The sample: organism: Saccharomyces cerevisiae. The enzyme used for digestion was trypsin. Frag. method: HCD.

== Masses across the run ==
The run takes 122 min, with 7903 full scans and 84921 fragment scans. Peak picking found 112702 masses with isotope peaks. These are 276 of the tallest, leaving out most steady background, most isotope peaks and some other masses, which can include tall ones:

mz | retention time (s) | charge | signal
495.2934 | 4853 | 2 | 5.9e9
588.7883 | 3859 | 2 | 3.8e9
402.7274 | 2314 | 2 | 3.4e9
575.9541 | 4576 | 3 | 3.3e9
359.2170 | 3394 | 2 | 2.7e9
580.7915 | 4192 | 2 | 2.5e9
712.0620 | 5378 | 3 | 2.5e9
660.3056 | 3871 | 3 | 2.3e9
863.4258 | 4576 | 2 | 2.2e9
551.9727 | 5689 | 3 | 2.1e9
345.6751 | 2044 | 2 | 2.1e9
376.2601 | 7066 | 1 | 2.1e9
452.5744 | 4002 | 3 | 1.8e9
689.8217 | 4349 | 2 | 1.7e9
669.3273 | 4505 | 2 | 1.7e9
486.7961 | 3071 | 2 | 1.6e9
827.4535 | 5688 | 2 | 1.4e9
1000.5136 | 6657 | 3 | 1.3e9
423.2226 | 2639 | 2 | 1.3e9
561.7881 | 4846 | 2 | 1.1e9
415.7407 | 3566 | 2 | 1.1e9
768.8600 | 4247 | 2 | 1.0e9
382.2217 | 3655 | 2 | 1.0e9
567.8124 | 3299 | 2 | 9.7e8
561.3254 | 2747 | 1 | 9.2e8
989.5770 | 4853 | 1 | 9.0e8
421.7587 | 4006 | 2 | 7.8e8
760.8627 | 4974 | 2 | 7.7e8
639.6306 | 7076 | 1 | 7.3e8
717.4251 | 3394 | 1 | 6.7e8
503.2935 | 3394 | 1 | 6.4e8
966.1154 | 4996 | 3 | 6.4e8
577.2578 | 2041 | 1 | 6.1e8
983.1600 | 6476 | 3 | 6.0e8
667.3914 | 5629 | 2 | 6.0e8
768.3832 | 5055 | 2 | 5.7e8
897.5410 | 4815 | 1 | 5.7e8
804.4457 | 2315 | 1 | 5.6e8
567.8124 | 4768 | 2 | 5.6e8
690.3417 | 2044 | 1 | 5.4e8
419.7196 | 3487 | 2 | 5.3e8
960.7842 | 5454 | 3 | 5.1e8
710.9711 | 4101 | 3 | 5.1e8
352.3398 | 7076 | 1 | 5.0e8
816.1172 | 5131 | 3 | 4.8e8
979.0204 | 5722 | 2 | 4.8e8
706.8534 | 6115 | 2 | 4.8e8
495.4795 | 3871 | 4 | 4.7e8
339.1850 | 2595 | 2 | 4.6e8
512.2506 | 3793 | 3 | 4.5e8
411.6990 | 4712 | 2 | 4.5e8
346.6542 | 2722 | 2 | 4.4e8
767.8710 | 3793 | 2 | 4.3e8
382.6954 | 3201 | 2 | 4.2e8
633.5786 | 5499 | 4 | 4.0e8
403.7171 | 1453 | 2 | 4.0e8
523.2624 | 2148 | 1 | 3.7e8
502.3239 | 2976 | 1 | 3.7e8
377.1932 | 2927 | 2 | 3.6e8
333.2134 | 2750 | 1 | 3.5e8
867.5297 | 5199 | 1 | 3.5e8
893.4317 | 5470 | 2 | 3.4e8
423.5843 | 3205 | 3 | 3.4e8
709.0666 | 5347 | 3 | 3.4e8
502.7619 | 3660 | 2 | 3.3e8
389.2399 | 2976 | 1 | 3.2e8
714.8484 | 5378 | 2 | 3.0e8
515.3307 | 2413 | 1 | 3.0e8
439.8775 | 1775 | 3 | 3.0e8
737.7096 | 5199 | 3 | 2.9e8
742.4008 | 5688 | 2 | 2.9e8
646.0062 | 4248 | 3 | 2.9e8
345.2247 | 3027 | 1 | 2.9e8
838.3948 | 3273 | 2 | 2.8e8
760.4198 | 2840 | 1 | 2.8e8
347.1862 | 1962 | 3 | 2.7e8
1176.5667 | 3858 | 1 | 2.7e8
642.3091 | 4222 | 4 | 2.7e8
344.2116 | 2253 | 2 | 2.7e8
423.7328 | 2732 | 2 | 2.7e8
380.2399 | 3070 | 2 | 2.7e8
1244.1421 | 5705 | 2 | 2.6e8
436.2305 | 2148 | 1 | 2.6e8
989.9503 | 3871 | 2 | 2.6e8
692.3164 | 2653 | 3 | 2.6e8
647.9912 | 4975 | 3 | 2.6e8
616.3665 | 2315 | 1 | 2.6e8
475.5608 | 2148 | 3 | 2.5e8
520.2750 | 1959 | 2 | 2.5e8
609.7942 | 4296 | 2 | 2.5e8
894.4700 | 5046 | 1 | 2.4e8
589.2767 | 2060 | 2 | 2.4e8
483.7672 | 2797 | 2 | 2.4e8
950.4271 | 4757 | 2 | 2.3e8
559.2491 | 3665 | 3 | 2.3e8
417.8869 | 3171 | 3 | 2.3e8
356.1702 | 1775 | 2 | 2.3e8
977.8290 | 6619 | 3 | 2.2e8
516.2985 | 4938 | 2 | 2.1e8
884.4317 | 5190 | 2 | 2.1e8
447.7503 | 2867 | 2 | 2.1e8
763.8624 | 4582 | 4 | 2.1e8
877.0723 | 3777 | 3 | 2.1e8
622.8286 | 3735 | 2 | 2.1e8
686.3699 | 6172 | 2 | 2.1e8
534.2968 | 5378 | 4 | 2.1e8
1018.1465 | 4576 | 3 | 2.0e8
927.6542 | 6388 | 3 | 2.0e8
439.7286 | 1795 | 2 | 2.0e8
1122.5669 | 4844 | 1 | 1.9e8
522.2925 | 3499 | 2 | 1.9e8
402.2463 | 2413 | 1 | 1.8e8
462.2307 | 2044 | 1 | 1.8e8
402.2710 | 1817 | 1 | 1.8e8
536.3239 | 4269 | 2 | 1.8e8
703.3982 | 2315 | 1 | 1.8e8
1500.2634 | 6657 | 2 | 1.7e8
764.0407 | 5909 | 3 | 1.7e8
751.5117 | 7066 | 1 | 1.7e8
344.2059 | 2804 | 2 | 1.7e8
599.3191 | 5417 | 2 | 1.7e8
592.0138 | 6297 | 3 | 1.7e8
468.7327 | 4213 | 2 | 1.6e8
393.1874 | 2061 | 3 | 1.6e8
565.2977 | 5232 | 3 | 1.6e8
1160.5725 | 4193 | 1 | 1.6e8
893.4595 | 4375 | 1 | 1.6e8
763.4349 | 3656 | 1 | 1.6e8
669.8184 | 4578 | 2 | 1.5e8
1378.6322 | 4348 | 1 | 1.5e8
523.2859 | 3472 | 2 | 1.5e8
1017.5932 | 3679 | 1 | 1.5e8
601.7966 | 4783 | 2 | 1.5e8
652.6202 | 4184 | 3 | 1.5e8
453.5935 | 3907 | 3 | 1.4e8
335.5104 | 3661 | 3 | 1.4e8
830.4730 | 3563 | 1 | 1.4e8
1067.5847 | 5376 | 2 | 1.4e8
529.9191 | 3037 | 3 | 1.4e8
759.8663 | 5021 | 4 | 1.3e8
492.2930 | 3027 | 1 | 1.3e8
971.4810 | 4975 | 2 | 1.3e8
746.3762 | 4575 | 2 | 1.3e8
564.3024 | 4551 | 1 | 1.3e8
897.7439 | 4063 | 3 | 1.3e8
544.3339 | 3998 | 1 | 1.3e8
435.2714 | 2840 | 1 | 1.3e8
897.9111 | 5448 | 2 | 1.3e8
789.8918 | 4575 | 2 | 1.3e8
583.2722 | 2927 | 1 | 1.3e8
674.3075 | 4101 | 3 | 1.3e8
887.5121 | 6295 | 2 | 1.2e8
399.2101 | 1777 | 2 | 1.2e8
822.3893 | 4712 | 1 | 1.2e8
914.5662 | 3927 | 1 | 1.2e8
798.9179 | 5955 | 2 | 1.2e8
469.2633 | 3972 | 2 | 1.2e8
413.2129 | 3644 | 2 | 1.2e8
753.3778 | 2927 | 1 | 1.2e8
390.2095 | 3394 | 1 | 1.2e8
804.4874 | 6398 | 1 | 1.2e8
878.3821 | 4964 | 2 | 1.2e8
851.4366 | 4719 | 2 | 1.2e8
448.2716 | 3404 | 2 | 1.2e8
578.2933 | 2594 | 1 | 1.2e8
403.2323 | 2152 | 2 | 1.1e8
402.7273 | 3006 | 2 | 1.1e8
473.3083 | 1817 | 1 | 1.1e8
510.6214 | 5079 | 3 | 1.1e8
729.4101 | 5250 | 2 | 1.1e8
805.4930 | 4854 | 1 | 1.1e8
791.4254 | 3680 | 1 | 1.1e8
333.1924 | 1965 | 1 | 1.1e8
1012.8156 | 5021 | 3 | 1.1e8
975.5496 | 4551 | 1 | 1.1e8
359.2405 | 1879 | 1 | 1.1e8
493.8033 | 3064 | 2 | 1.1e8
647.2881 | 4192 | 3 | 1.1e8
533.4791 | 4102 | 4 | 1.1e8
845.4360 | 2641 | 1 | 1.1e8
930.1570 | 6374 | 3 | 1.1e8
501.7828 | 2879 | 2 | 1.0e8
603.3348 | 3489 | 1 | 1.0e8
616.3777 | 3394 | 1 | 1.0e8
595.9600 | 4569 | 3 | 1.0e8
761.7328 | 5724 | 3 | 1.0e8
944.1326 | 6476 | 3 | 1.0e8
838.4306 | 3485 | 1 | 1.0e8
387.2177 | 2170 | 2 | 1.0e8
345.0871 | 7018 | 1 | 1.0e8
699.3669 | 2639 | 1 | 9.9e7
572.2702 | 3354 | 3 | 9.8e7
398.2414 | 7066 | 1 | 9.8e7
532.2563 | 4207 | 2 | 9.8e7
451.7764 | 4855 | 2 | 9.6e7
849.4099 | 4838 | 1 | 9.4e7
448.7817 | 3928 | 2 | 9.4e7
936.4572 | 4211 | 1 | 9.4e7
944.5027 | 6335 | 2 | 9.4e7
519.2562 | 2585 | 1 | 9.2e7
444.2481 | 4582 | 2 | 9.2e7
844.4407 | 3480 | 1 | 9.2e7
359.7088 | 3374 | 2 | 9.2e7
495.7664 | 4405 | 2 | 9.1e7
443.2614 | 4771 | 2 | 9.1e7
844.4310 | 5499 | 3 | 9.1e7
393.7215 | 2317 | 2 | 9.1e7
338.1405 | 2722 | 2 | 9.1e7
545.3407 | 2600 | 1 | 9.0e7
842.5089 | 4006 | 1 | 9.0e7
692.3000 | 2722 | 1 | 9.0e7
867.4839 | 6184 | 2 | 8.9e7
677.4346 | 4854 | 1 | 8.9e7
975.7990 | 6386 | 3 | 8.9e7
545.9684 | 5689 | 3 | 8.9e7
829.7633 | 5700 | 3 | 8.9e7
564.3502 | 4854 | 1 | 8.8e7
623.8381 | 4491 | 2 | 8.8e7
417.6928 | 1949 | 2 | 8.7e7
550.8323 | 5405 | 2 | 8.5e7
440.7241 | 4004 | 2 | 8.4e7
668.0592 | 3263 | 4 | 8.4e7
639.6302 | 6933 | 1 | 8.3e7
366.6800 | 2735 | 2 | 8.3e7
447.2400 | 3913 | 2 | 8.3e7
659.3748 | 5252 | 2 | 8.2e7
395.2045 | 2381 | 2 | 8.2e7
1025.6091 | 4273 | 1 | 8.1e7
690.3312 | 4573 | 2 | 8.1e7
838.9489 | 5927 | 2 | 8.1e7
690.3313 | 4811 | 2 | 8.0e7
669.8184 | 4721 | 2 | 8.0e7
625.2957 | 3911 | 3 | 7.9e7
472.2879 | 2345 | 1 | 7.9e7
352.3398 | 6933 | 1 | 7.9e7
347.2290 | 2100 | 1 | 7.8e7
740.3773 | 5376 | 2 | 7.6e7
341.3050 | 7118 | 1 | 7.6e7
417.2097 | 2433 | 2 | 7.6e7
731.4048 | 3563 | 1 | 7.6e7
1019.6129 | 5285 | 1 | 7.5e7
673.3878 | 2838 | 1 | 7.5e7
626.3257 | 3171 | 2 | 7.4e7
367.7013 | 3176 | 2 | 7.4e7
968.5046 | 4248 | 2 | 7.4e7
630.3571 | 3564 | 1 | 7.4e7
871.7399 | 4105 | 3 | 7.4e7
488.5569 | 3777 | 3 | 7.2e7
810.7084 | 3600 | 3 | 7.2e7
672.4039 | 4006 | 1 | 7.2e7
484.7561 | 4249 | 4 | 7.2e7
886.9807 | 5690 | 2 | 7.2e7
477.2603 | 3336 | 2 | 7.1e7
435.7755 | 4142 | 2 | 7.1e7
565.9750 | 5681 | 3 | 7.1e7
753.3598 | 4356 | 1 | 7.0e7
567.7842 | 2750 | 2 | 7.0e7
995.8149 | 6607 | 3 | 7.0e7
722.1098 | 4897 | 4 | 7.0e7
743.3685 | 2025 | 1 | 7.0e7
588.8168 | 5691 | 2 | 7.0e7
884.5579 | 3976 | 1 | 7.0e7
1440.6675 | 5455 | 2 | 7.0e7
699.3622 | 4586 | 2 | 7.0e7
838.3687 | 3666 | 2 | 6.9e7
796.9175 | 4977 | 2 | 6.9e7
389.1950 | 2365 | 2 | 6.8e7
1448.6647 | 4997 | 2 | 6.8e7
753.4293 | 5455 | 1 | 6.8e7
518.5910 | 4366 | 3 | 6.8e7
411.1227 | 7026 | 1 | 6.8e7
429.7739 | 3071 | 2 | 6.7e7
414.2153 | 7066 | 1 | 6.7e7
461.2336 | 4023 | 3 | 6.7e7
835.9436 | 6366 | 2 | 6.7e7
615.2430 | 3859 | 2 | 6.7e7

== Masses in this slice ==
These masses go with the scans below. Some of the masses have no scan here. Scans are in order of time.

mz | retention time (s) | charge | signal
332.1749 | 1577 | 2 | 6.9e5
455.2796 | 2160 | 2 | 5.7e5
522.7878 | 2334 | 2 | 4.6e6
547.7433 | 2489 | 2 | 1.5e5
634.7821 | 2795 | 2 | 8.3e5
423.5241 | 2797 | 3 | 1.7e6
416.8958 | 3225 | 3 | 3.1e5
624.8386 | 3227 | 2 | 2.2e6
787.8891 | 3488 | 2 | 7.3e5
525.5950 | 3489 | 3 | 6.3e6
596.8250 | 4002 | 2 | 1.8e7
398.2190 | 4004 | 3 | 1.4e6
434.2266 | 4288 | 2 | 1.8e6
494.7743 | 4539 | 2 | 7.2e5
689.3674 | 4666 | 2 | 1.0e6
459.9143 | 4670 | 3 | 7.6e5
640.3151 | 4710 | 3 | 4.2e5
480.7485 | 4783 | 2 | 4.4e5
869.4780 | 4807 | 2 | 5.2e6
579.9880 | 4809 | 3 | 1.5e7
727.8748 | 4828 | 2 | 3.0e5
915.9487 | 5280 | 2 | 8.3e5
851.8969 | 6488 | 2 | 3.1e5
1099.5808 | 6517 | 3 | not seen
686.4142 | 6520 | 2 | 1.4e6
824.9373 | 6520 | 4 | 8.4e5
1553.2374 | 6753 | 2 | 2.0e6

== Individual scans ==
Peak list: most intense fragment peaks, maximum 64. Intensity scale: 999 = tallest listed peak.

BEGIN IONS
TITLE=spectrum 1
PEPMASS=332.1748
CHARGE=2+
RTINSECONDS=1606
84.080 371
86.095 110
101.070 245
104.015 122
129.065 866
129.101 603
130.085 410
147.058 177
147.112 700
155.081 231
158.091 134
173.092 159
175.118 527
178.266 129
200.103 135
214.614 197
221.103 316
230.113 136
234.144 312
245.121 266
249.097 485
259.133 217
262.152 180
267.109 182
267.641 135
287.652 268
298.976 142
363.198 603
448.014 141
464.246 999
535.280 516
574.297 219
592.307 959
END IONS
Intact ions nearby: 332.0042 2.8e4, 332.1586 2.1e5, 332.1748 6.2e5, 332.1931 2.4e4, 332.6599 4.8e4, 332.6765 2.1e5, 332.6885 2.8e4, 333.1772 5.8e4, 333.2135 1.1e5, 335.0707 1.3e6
Rank 1: AGATTSR
Est. probability: 99%
Assignments:
a2 101.07
b2 129.07
internal AT-H2O 155.08
y1-NH3 158.09
internal AT 173.09
y1 175.12
b3 200.10
internal GAT 230.11
y2-NH3 245.12
y2 262.15
y6-H2O²⁺ 287.65
y3 363.20
y4 464.25
y5 535.28
y6-H2O 574.30
y6 592.31

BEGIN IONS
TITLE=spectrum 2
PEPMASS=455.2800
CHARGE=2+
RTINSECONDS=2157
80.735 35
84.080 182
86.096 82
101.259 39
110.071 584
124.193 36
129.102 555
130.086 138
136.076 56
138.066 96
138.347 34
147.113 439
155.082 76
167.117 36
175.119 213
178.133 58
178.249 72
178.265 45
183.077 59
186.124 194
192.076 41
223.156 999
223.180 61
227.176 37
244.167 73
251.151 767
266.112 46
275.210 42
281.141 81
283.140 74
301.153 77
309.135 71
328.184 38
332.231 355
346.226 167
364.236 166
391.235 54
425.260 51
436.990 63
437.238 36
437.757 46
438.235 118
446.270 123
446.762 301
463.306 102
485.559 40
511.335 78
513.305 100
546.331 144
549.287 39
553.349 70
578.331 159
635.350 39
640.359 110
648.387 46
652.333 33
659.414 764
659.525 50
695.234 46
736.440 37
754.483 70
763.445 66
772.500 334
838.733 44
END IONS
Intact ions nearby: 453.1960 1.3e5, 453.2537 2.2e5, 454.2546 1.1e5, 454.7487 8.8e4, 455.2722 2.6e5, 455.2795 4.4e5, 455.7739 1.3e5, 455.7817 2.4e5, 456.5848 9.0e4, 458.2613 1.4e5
Rank 1: HIIVDGKK
Est. probability: 99%
Assignments:
K-NH3 immonium 84.08
L/I immonium 86.10
H immonium 110.07
y1-H2O 129.10
y1-NH3 130.09
y1 147.11
internal GK 186.12
a2 223.16
internal II 227.18
b2 251.15
y2 275.21
internal DGK 301.15
y3 332.23
b3-H2O 346.23
b3 364.24
p-H2O²⁺ 446.27
p-NH3²⁺ 446.76
b4 463.31
y5 546.33
b5 578.33
b6 635.35
y6 659.41
y7-H2O 754.48
b7 763.45
y7 772.50

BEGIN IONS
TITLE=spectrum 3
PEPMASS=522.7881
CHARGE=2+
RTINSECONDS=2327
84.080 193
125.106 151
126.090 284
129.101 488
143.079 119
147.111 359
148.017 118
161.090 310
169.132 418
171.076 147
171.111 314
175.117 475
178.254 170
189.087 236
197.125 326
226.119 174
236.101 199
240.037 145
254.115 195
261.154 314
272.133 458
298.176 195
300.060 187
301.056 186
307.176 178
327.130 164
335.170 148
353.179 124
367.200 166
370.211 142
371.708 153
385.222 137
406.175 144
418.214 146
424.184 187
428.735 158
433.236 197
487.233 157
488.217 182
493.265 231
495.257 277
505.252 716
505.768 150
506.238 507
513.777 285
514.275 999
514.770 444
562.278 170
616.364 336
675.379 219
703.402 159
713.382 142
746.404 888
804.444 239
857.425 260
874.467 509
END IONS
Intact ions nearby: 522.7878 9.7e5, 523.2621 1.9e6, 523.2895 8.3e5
Rank 1: (+42.01)-KQAIETANK
Est. probability: 90%
Assignments:
K-NH3 immonium 84.08
y1-H2O 129.10
y1 147.11
b1 171.11
y2 261.15
b3-NH3 353.18
b3 370.21
y8-H2O²⁺ 428.74
y4 433.24
p-H2O²⁺ 513.78
p-NH3²⁺ 514.28
y5 562.28
y6 675.38
b6 713.38
y7 746.40
y8-NH3 857.43
y8 874.47

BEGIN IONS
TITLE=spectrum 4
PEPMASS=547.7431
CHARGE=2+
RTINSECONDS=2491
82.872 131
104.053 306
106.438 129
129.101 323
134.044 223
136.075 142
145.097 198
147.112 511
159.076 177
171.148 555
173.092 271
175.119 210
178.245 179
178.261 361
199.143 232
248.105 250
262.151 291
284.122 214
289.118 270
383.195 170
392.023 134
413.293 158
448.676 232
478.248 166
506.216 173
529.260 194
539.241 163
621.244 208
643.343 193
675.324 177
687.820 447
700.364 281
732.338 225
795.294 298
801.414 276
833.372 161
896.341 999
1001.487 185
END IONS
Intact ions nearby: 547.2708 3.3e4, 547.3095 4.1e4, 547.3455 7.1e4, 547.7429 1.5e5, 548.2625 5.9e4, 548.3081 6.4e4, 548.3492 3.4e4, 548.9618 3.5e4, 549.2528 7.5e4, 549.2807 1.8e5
Rank 1: VVTC[+71.0371]DEDSR
Est. probability: 90%
Assignments:
a2 171.15
y1 175.12
b2 199.14
y2 262.15
y7²⁺ 448.68
y4 506.22
y5 621.24
y6 795.29
y7 896.34

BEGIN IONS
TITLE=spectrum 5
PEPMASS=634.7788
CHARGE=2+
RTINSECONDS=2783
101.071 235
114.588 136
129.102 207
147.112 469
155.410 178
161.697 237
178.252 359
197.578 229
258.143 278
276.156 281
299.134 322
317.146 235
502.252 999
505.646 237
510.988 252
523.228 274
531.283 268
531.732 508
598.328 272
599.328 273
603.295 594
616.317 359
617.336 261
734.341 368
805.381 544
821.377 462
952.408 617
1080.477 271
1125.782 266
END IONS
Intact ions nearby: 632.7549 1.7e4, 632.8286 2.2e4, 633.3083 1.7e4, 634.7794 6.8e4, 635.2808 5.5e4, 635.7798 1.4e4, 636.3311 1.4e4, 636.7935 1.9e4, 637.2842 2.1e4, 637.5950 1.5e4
Rank 1: STQM(+15.99)AMTPEEK
Est. probability: 95%
Assignments:
Q immonium 101.07
y1-H2O 129.10
y1 147.11
y2-H2O 258.14
y2 276.16
b3-H2O 299.13
b3 317.15
y4 502.25
y9-H2O²⁺ 531.73
y5 603.30
y6 734.34
y7 805.38
y8 952.41
y9 1080.48

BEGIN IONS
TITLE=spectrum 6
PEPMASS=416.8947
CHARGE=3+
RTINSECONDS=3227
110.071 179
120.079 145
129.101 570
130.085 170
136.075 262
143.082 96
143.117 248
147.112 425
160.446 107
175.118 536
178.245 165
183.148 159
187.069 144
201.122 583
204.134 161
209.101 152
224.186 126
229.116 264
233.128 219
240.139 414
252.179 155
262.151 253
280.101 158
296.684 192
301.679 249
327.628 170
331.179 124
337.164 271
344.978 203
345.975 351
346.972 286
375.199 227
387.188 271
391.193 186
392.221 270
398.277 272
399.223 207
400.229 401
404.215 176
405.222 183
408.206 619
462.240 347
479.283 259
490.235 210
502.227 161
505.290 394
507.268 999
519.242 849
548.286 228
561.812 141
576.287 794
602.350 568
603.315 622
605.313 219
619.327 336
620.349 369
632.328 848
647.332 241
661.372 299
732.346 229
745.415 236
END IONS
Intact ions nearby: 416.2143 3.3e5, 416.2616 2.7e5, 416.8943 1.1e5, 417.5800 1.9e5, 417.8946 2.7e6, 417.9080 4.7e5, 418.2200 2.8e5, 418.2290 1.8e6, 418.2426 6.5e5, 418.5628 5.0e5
Rank 1: RFTGNAPLSTGK
Est. probability: 99%
Assignments:
F immonium 120.08
y1-H2O 129.10
y1-NH3 130.09
y1 147.11
y2 204.13
y6²⁺ 301.68
y4 392.22
internal PLST 399.22
b3 405.22
b4 462.24
y5 505.29
b5 576.29
y6 602.35
a6 619.33
b6 647.33

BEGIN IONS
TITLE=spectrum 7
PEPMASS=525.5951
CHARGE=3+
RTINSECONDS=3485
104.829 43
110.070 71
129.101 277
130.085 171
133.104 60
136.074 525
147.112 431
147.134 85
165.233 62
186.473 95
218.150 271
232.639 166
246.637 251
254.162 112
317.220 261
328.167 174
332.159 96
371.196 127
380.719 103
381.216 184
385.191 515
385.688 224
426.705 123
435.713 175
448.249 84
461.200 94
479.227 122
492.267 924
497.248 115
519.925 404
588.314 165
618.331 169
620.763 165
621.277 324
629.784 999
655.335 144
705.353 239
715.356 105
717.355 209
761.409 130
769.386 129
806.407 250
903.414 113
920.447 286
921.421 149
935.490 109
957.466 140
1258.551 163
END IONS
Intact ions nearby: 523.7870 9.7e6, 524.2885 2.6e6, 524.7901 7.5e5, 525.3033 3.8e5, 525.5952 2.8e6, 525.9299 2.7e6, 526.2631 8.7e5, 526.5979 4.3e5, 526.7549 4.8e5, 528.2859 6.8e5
Rank 1: RPTHYNTSWDVAK
Est. probability: 99%
Assignments:
H immonium 110.07
y1-H2O 129.10
y1-NH3 130.09
Y immonium 136.07
y1 147.11
y2 218.15
b4²⁺ 246.64
b2 254.16
y3 317.22
b5²⁺ 328.17
b6²⁺ 385.19
b7-H2O²⁺ 426.71
b7²⁺ 435.71
b8²⁺ 479.23
b4 492.27
p-NH3³⁺ 519.93
y5 618.33
b10-NH3²⁺ 621.28
b10²⁺ 629.78
b5 655.34
y6 705.35
b6 769.39
y7 806.41
y8-NH3 903.41
y8 920.45
b8 957.47
b10 1258.55

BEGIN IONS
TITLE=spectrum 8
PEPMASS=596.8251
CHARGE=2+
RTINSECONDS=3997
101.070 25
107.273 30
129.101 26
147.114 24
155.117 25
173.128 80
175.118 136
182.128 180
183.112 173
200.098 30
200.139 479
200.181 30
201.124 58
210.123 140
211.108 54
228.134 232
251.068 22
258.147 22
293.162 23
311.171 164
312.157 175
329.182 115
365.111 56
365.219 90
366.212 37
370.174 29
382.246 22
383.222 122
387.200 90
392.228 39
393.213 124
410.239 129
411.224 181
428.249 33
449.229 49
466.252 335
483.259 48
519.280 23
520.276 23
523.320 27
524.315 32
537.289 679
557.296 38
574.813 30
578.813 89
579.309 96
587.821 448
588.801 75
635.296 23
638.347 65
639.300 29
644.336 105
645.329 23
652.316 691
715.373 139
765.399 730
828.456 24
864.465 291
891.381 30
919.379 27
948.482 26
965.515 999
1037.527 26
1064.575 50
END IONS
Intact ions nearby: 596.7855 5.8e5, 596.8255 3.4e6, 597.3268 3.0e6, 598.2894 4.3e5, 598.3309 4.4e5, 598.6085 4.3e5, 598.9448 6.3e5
Rank 1: QVTVIDAPGHR
Est. probability: 99%
Assignments:
a1 101.07
internal VT-CO 173.13
y1 175.12
internal VT-H2O 183.11
a2 200.14
internal VT 201.12
b2-H2O 210.12
b2-NH3 211.11
b2 228.13
b3-H2O 311.17
b3-NH3 312.16
b3 329.18
b4-H2O 410.24
b4-NH3 411.22
b4 428.25
y4-NH3 449.23
y4 466.25
y9²⁺ 483.26
b5-H2O 523.32
b5-NH3 524.32
y5 537.29
p-H2O²⁺ 587.82
y6-NH3 635.30
b6-H2O 638.35
y6 652.32
y7 765.40
y8 864.47
y9-NH3 948.48
y9 965.52
y10 1064.58

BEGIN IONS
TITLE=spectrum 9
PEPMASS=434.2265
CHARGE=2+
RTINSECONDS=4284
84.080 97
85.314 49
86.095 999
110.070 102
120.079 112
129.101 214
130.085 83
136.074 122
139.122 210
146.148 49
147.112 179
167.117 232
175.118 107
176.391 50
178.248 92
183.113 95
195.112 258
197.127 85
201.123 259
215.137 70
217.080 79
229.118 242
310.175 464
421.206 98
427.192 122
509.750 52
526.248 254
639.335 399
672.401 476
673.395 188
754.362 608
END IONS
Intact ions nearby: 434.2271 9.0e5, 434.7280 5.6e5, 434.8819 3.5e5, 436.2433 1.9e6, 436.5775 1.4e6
Rank 1: IDLSEYK
Est. probability: 98%
Assignments:
K-NH3 immonium 84.08
L/I immonium 86.10
y1-H2O 129.10
y1-NH3 130.09
Y immonium 136.07
y1 147.11
a2 201.12
internal SE 217.08
b2 229.12
y2 310.18
y3-H2O 421.21
y4 526.25
y5 639.34
y6 754.36

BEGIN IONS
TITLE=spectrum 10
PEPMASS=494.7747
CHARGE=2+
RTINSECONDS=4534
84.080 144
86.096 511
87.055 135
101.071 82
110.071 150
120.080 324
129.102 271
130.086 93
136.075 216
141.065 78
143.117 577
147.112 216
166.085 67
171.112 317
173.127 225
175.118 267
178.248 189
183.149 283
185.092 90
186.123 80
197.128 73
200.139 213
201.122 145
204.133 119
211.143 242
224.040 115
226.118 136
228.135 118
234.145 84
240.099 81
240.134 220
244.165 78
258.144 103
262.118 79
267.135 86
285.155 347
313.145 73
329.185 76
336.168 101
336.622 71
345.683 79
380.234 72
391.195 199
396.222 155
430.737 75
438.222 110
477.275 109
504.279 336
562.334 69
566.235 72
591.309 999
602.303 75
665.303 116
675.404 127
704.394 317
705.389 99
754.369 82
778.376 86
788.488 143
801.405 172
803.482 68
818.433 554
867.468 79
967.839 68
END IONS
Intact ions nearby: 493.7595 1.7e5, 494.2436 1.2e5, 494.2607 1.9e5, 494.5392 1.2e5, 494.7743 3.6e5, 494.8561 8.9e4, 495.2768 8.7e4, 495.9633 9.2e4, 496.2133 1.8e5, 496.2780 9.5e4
Rank 1: GLNLSISER
Est. probability: 99%
Assignments:
L/I immonium 86.10
N immonium 87.06
a2 143.12
b2 171.11
internal LS-CO 173.13
y1 175.12
internal LN-CO 200.14
internal LS 201.12
internal LN 228.14
b3 285.16
b4-H2O 380.23
y3 391.20
y4 504.28
y5 591.31
y6 704.39
y7-NH3 801.41
y7 818.43

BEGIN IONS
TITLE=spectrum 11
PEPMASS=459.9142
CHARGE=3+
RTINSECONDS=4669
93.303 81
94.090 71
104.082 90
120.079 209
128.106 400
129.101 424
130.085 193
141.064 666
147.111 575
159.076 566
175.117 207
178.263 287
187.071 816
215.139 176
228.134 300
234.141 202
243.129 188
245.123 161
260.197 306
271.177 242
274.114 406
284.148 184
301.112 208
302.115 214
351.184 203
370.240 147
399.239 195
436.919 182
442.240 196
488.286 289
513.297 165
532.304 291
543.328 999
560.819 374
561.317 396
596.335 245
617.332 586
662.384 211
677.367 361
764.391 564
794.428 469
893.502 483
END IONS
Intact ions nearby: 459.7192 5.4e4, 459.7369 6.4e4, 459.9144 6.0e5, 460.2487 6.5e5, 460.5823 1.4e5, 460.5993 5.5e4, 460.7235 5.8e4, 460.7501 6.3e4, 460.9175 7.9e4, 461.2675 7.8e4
Rank 1: ADAGGLVNHPWLK
Est. probability: 99%
Assignments:
y1-H2O 129.10
y1-NH3 130.09
y1 147.11
a2 159.08
b2 187.07
internal GGL 228.13
y2 260.20
internal DAGG 301.11
y9²⁺ 532.30
y4 543.33
y10²⁺ 560.82
y10²⁺ 13C 561.32
y11²⁺ 596.34
y6 794.43
y7 893.50

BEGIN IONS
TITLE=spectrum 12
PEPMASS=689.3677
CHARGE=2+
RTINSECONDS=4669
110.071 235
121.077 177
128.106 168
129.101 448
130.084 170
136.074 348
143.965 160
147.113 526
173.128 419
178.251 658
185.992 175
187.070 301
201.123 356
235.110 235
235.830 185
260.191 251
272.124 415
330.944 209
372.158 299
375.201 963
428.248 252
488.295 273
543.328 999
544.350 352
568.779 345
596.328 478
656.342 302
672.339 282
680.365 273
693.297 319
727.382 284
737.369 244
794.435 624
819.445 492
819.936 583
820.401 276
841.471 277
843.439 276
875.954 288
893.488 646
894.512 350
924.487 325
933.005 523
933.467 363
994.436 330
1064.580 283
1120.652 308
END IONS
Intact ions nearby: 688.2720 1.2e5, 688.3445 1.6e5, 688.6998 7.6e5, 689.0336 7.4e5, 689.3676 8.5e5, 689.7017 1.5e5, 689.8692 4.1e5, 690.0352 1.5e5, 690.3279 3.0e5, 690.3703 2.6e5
Same neutral mass as scan 11, in a different charge state and at about the same time. Recurring here: that scan's b2, y1, y4, y6, y7 and y11²⁺.
Rank 1: ADAGGLVNHPWLK
Est. probability: 99%
Assignments:
H immonium 110.07
y1-H2O 129.10
y1-NH3 130.08
y1 147.11
b2 187.07
b5 372.16
y4 543.33
y11²⁺ 596.33
p-H2O²⁺ 680.37
y6 794.44
y7 893.49

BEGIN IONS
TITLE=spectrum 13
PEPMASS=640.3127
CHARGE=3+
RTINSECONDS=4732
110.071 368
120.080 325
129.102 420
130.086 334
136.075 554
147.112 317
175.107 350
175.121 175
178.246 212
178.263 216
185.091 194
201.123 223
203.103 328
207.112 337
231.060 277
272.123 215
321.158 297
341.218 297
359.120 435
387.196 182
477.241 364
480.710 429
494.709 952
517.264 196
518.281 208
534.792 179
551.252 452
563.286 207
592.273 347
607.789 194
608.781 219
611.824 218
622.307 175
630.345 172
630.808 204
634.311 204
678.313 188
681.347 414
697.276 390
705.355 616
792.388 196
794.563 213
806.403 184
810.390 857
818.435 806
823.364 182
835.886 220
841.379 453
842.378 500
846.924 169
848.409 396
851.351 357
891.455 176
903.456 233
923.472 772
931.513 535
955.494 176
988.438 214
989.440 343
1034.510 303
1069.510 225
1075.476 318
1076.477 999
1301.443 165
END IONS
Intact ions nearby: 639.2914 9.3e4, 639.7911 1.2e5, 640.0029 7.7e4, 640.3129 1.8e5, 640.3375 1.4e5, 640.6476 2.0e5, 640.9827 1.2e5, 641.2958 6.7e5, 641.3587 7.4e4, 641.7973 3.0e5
Rank 1: HSDDELPGHLLLDSGASR
Est. probability: 99%
Assignments:
H immonium 110.07
y1 175.12
y5 477.24
b9²⁺ 494.71
y10²⁺ 534.79
b10²⁺ 551.25
y6 592.27
b11²⁺ 607.79
y12²⁺ 611.82
p-H2O³⁺ 634.31
b6 697.28
y7 705.36
y8 818.44
b8 851.35
y17²⁺ 891.46
y9 931.51

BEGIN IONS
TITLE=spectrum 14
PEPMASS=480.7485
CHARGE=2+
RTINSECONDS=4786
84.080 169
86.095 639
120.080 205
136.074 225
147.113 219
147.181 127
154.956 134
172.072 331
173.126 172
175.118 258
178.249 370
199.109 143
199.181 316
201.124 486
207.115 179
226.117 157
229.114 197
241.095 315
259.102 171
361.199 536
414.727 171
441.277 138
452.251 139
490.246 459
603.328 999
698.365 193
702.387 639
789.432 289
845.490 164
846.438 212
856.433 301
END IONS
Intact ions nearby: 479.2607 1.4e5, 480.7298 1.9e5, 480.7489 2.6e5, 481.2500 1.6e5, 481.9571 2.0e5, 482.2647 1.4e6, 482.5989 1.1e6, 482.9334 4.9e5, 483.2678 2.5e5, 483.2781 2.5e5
Rank 1: NGSVLEWR
Est. probability: 99%
Assignments:
L/I immonium 86.10
b2 172.07
y1 175.12
b3-H2O 241.10
b3 259.10
y2 361.20
y7-H2O²⁺ 414.73
y3 490.25
y4 603.33
y5 702.39
y6 789.43
y7 846.44

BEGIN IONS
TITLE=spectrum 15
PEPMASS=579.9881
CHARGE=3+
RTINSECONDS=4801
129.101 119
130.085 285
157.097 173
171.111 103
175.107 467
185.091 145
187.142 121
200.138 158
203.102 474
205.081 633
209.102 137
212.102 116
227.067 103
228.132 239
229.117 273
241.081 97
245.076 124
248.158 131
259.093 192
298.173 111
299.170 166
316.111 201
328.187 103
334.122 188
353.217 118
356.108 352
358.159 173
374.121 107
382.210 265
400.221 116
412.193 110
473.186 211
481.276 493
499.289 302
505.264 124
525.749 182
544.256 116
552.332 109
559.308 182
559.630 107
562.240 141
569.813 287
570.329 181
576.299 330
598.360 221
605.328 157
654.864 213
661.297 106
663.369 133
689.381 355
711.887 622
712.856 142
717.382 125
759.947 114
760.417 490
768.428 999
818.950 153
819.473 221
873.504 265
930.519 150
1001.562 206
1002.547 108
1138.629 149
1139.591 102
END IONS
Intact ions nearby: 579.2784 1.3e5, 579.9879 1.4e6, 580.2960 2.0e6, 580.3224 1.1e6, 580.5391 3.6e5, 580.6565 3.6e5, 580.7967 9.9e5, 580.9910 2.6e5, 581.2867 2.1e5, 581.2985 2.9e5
Rank 1: TTLNVAHQIALAEQTK
Est. probability: 99%
Assignments:
y1-H2O 129.10
y1-NH3 130.09
internal VA 171.11
a2 175.11
b2-H2O 185.09
internal LN-CO 200.14
b2 203.10
internal AH 209.10
internal LN 228.13
y2 248.16
b3-H2O 298.17
y4 505.26
y10²⁺ 569.81
y5 576.30
y11²⁺ 605.33
y12²⁺ 654.86
y6 689.38
y13²⁺ 711.89
y7 760.42
y14²⁺ 768.43
y15²⁺ 818.95
y8 873.50
y9 1001.56
y10 1138.63

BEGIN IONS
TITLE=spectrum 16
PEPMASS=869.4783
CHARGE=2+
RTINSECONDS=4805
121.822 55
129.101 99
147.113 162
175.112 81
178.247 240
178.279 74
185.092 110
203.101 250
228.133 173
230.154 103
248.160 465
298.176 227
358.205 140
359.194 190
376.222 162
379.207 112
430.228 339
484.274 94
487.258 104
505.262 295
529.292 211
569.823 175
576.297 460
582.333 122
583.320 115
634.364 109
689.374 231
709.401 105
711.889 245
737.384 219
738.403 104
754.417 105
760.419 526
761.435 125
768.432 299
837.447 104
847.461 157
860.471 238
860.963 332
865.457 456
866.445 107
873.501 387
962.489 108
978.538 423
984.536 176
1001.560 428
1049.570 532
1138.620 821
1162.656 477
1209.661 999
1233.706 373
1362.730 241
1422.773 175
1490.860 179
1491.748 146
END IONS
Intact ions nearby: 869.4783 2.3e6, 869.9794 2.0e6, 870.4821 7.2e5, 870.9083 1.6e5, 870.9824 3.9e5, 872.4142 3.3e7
Same neutral mass as scan 15, at another charge and at about the same time. Shared peaks include that scan's y6, y7, y8, y9, y10, y10²⁺, y13²⁺ and y14²⁺.
Rank 1: TTLNVAHQIALAEQTK
Est. probability: 99%
Assignments:
y1-H2O 129.10
y1 147.11
b2-H2O 185.09
b2 203.10
internal LN 228.13
y2-H2O 230.15
y2 248.16
b3-H2O 298.18
y3-H2O 358.21
y3-NH3 359.19
y3 376.22
internal HQI 379.21
b4 430.23
y4-H2O 487.26
y4 505.26
b5 529.29
y10²⁺ 569.82
y5 576.30
b6-H2O 582.33
b6-NH3 583.32
y6 689.37
a7 709.40
y13²⁺ 711.89
b7 737.38
y7 760.42
y14²⁺ 768.43
p-H2O²⁺ 860.47
p-NH3²⁺ 860.96
b8 865.46
y8 873.50
b9 978.54
y9-NH3 984.54
y9 1001.56
b10 1049.57
y10 1138.62
b11 1162.66
y11 1209.66
b12 1233.71
b13 1362.73
y13 1422.77

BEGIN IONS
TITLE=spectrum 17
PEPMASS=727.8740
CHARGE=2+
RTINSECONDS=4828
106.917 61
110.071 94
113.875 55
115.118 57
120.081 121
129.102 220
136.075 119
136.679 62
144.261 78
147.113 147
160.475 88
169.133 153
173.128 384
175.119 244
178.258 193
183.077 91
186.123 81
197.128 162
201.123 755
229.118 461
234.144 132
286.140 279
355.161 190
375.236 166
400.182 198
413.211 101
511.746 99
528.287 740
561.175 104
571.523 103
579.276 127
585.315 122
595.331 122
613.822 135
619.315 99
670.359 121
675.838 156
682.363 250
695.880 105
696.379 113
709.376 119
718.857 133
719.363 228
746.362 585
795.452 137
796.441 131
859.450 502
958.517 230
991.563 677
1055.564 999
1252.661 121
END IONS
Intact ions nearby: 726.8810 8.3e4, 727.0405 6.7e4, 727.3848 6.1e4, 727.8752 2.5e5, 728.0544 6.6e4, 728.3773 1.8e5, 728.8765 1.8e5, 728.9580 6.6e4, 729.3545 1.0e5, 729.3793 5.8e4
Rank 1: DLGNPVLSM(+15.99)HSIR
Est. probability: 98%
Assignments:
H immonium 110.07
internal PV-CO 169.13
y1 175.12
internal PV 197.13
a2 201.12
b2 229.12
b3 286.14
y3 375.24
b4 400.18
y9²⁺ 528.29
b6-NH3 579.28
y10²⁺ 585.32
y5-CH4SO 595.33
y11²⁺ 613.82
y12²⁺ 670.36
y6-CH4SO 682.36
p-CH4SO²⁺ 695.88
p-CH4SO²⁺ 13C 696.38
b7 709.38
p-H2O²⁺ 718.86
p-NH3²⁺ 719.36
y6 746.36
y7-CH4SO 795.45
y7 859.45
y8 958.52
y9-CH4SO 991.56
y9 1055.56

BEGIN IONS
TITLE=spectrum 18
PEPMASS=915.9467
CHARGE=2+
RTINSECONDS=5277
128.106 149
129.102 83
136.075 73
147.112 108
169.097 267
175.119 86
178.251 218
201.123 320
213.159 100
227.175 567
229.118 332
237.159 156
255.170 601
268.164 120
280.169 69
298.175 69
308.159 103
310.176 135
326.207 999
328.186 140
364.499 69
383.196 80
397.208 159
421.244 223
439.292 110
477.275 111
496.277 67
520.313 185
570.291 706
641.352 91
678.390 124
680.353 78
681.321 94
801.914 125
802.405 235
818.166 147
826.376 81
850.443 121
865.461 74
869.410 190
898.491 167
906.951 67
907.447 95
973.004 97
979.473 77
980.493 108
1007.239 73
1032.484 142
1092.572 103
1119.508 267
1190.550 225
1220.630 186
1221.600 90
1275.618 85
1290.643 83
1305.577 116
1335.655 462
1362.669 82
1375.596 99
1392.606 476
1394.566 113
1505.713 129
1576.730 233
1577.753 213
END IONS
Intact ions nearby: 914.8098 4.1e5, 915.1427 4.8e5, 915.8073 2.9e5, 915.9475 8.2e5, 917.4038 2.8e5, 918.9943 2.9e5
Rank 1: (+42.01)-LVAISDASYGNQPYYK
Est. probability: 40%
Competing matches: (+42.01)-IVAISDASYGNQPYYK - 40%
Assignments under the best match:
a1 128.11
y1-H2O 129.10
Y immonium 136.08
y1 147.11
internal IS 201.12
a2 227.18
b2-H2O 237.16
b2 255.17
y2 310.18
b3 326.21
b4 439.29
y4 570.29
b6 641.35
y5-NH3 681.32
y7 869.41
p-H2O²⁺ 906.95
p-NH3²⁺ 907.45
y8 1032.48
y9 1119.51
y10 1190.55
y11 1305.58
y12-NH3 1375.60
y12 1392.61
y14 1576.73

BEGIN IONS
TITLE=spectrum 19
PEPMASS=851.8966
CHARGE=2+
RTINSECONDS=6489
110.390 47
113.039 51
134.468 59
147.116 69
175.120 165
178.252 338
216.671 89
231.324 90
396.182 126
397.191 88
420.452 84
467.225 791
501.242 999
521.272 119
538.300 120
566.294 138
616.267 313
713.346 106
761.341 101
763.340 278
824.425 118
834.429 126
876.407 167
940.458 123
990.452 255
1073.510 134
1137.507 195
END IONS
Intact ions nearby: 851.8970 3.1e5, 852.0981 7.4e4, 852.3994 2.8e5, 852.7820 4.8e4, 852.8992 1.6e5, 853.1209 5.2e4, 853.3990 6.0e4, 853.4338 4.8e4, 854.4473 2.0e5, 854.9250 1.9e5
Rank 1: (-17.03)-QLGNAVM(+15.99)NLFDPNDR
Est. probability: 99%
Assignments:
y1 175.12
b4 396.18
b5 467.23
y4 501.24
a6 538.30
b6 566.29
y5 616.27
y6 763.34
b9 940.46
y8 990.45
y9 1137.51

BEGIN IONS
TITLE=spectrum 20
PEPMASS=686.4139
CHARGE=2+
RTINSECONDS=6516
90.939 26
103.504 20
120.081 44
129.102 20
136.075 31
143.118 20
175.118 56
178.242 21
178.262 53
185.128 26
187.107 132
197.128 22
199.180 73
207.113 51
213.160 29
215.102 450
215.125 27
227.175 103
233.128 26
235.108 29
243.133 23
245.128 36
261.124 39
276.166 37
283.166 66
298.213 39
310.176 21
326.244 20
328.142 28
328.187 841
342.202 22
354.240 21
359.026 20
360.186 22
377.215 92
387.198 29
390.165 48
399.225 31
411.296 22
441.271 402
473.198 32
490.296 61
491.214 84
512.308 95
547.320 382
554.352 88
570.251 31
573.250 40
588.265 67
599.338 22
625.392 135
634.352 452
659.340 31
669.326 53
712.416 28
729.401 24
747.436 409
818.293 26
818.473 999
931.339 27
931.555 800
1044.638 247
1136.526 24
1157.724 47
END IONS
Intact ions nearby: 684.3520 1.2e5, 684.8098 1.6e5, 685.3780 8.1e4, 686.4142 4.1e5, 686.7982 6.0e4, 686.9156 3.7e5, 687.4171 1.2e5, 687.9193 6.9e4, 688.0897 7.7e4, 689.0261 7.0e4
Rank 1: DVLLIALSGITTR
Est. probability: 99%
Assignments:
y1 175.12
internal IA 185.13
a2 187.11
internal LL-CO 199.18
internal VL 213.16
b2 215.10
internal LL 227.18
y2 276.17
internal LIA 298.21
b3-H2O 310.18
internal VLL 326.24
b3 328.19
y3-NH3 360.19
y3 377.22
internal LLIA 411.30
b4 441.27
y4 490.30
y5 547.32
b5 554.35
b6 625.39
y6 634.35
y7 747.44
y8 818.47
y9 931.56
y10 1044.64
y11 1157.72

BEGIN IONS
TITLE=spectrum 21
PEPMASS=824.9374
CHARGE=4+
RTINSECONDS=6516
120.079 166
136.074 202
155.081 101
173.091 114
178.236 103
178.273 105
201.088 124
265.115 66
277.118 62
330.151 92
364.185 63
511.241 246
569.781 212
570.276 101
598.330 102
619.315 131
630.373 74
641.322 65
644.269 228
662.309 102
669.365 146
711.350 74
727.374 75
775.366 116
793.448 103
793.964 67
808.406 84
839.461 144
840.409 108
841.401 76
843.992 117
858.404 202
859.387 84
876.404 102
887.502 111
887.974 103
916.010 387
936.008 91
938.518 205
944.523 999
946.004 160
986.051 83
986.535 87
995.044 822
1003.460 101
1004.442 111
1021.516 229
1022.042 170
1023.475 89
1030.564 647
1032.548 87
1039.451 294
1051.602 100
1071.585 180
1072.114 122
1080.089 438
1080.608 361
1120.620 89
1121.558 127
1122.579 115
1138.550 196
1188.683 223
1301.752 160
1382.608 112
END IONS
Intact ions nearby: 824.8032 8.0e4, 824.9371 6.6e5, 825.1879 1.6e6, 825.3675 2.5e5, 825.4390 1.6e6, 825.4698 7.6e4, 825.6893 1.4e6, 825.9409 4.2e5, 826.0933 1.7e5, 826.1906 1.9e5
Rank 1: EAFENAITYVVATGGSTNAVLHLVAVAHSAGVK
Est. probability: 99%
Assignments:
F immonium 120.08
Y immonium 136.07
a2 173.09
b2 201.09
internal FE 277.12
b3-H2O 330.15
internal TYV 364.19
y6 598.33
b6-H2O 644.27
y7 669.37
b7 775.37
y16²⁺ 793.45
y9 839.46
y17²⁺ 843.99
b8-H2O 858.40
b8-NH3 859.39
b8 876.40
y18²⁺ 887.50
y19²⁺ 916.01
y20-NH3²⁺ 936.01
y20²⁺ 944.52
y21-H2O²⁺ 986.05
y21-NH3²⁺ 986.54
y21²⁺ 995.04
y22-NH3²⁺ 1022.04
y22²⁺ 1030.56
y23-NH3²⁺ 1071.59
y23²⁺ 1080.09
y24-H2O²⁺ 1120.62
b10 1138.55
y12 1188.68
y13 1301.75

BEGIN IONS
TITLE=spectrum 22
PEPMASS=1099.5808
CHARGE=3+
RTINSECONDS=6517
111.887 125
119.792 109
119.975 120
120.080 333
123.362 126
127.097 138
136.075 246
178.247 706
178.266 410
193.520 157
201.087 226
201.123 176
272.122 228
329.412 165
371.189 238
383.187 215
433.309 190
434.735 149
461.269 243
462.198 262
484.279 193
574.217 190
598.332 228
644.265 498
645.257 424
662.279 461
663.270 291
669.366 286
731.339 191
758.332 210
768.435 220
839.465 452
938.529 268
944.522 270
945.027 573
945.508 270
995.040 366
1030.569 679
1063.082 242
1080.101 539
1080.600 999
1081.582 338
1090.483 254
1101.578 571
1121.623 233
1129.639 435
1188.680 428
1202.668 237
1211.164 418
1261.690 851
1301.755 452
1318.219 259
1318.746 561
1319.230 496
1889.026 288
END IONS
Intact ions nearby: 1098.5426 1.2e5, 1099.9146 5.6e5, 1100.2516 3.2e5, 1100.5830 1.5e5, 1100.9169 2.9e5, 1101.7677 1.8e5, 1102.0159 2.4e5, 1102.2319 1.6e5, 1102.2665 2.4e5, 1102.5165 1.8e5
The same neutral mass as scan 21, at another charge and at about the same time. Recurring here: scan 21's y7, y9, y12, y13, y20²⁺, y21²⁺, y22²⁺ and y23²⁺.
Rank 1: EAFENAITYVVATGGSTNAVLHLVAVAHSAGVK
Est. probability: 99%
Assignments:
F immonium 120.08
Y immonium 136.08
b2 201.09
y5 461.27
internal AFEN 462.20
b5-NH3 574.22
y6 598.33
b6-H2O 644.27
b6-NH3 645.26
b6 662.28
y7 669.37
b7-NH3 758.33
y8 768.44
y9 839.47
y10 938.53
y20²⁺ 944.52
y20²⁺ 13C 945.03
y21²⁺ 995.04
y22²⁺ 1030.57
y23²⁺ 1080.10
y23²⁺ 13C 1080.60
y24²⁺ 1129.64
y12 1188.68
y25-NH3²⁺ 1202.67
y25²⁺ 1211.16
y26²⁺ 1261.69
y13 1301.76
y27²⁺ 1318.22

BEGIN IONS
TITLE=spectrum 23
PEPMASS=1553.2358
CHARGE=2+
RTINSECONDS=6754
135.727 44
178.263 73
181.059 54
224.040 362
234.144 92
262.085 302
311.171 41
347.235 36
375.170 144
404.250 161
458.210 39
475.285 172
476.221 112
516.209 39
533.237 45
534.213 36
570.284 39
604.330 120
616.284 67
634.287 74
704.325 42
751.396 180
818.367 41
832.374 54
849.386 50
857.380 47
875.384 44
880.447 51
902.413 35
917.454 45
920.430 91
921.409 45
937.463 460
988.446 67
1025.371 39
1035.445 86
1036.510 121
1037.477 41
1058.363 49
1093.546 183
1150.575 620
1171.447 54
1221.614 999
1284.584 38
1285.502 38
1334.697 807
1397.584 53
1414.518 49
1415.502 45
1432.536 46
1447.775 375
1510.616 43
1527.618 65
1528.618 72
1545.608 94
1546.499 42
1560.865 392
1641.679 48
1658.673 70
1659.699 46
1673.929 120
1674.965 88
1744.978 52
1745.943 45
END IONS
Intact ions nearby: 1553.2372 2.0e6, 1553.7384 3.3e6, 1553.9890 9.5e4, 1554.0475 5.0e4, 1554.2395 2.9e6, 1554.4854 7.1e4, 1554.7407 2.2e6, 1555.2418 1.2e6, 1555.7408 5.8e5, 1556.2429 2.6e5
Rank 1: not identified

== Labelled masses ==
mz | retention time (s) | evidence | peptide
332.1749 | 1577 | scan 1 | AGATTSR
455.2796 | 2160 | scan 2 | HIIVDGKK
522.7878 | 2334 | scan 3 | (+42.01)-KQAIETANK
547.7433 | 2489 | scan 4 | VVTC[+71.0371]DEDSR
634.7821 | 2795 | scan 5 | STQM(+15.99)AMTPEEK
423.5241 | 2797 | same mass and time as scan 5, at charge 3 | STQM(+15.99)AMTPEEK
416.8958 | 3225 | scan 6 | RFTGNAPLSTGK
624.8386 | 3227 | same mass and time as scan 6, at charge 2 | RFTGNAPLSTGK
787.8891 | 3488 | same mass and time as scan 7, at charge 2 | RPTHYNTSWDVAK
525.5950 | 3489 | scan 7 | RPTHYNTSWDVAK
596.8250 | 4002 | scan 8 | QVTVIDAPGHR
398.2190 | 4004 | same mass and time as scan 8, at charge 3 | QVTVIDAPGHR
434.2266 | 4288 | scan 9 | IDLSEYK
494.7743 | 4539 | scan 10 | GLNLSISER
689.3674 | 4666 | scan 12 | ADAGGLVNHPWLK
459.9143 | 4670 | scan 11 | ADAGGLVNHPWLK
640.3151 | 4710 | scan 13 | HSDDELPGHLLLDSGASR
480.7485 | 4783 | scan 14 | NGSVLEWR
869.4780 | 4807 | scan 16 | TTLNVAHQIALAEQTK
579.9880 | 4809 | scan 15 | TTLNVAHQIALAEQTK
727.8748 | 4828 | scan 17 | DLGNPVLSM(+15.99)HSIR
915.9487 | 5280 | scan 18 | (+42.01)-LVAISDASYGNQPYYK (I or L uncertain)
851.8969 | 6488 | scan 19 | (-17.03)-QLGNAVM(+15.99)NLFDPNDR
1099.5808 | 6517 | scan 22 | EAFENAITYVVATGGSTNAVLHLVAVAHSAGVK
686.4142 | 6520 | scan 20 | DVLLIALSGITTR
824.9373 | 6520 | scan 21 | EAFENAITYVVATGGSTNAVLHLVAVAHSAGVK
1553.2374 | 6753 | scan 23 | no label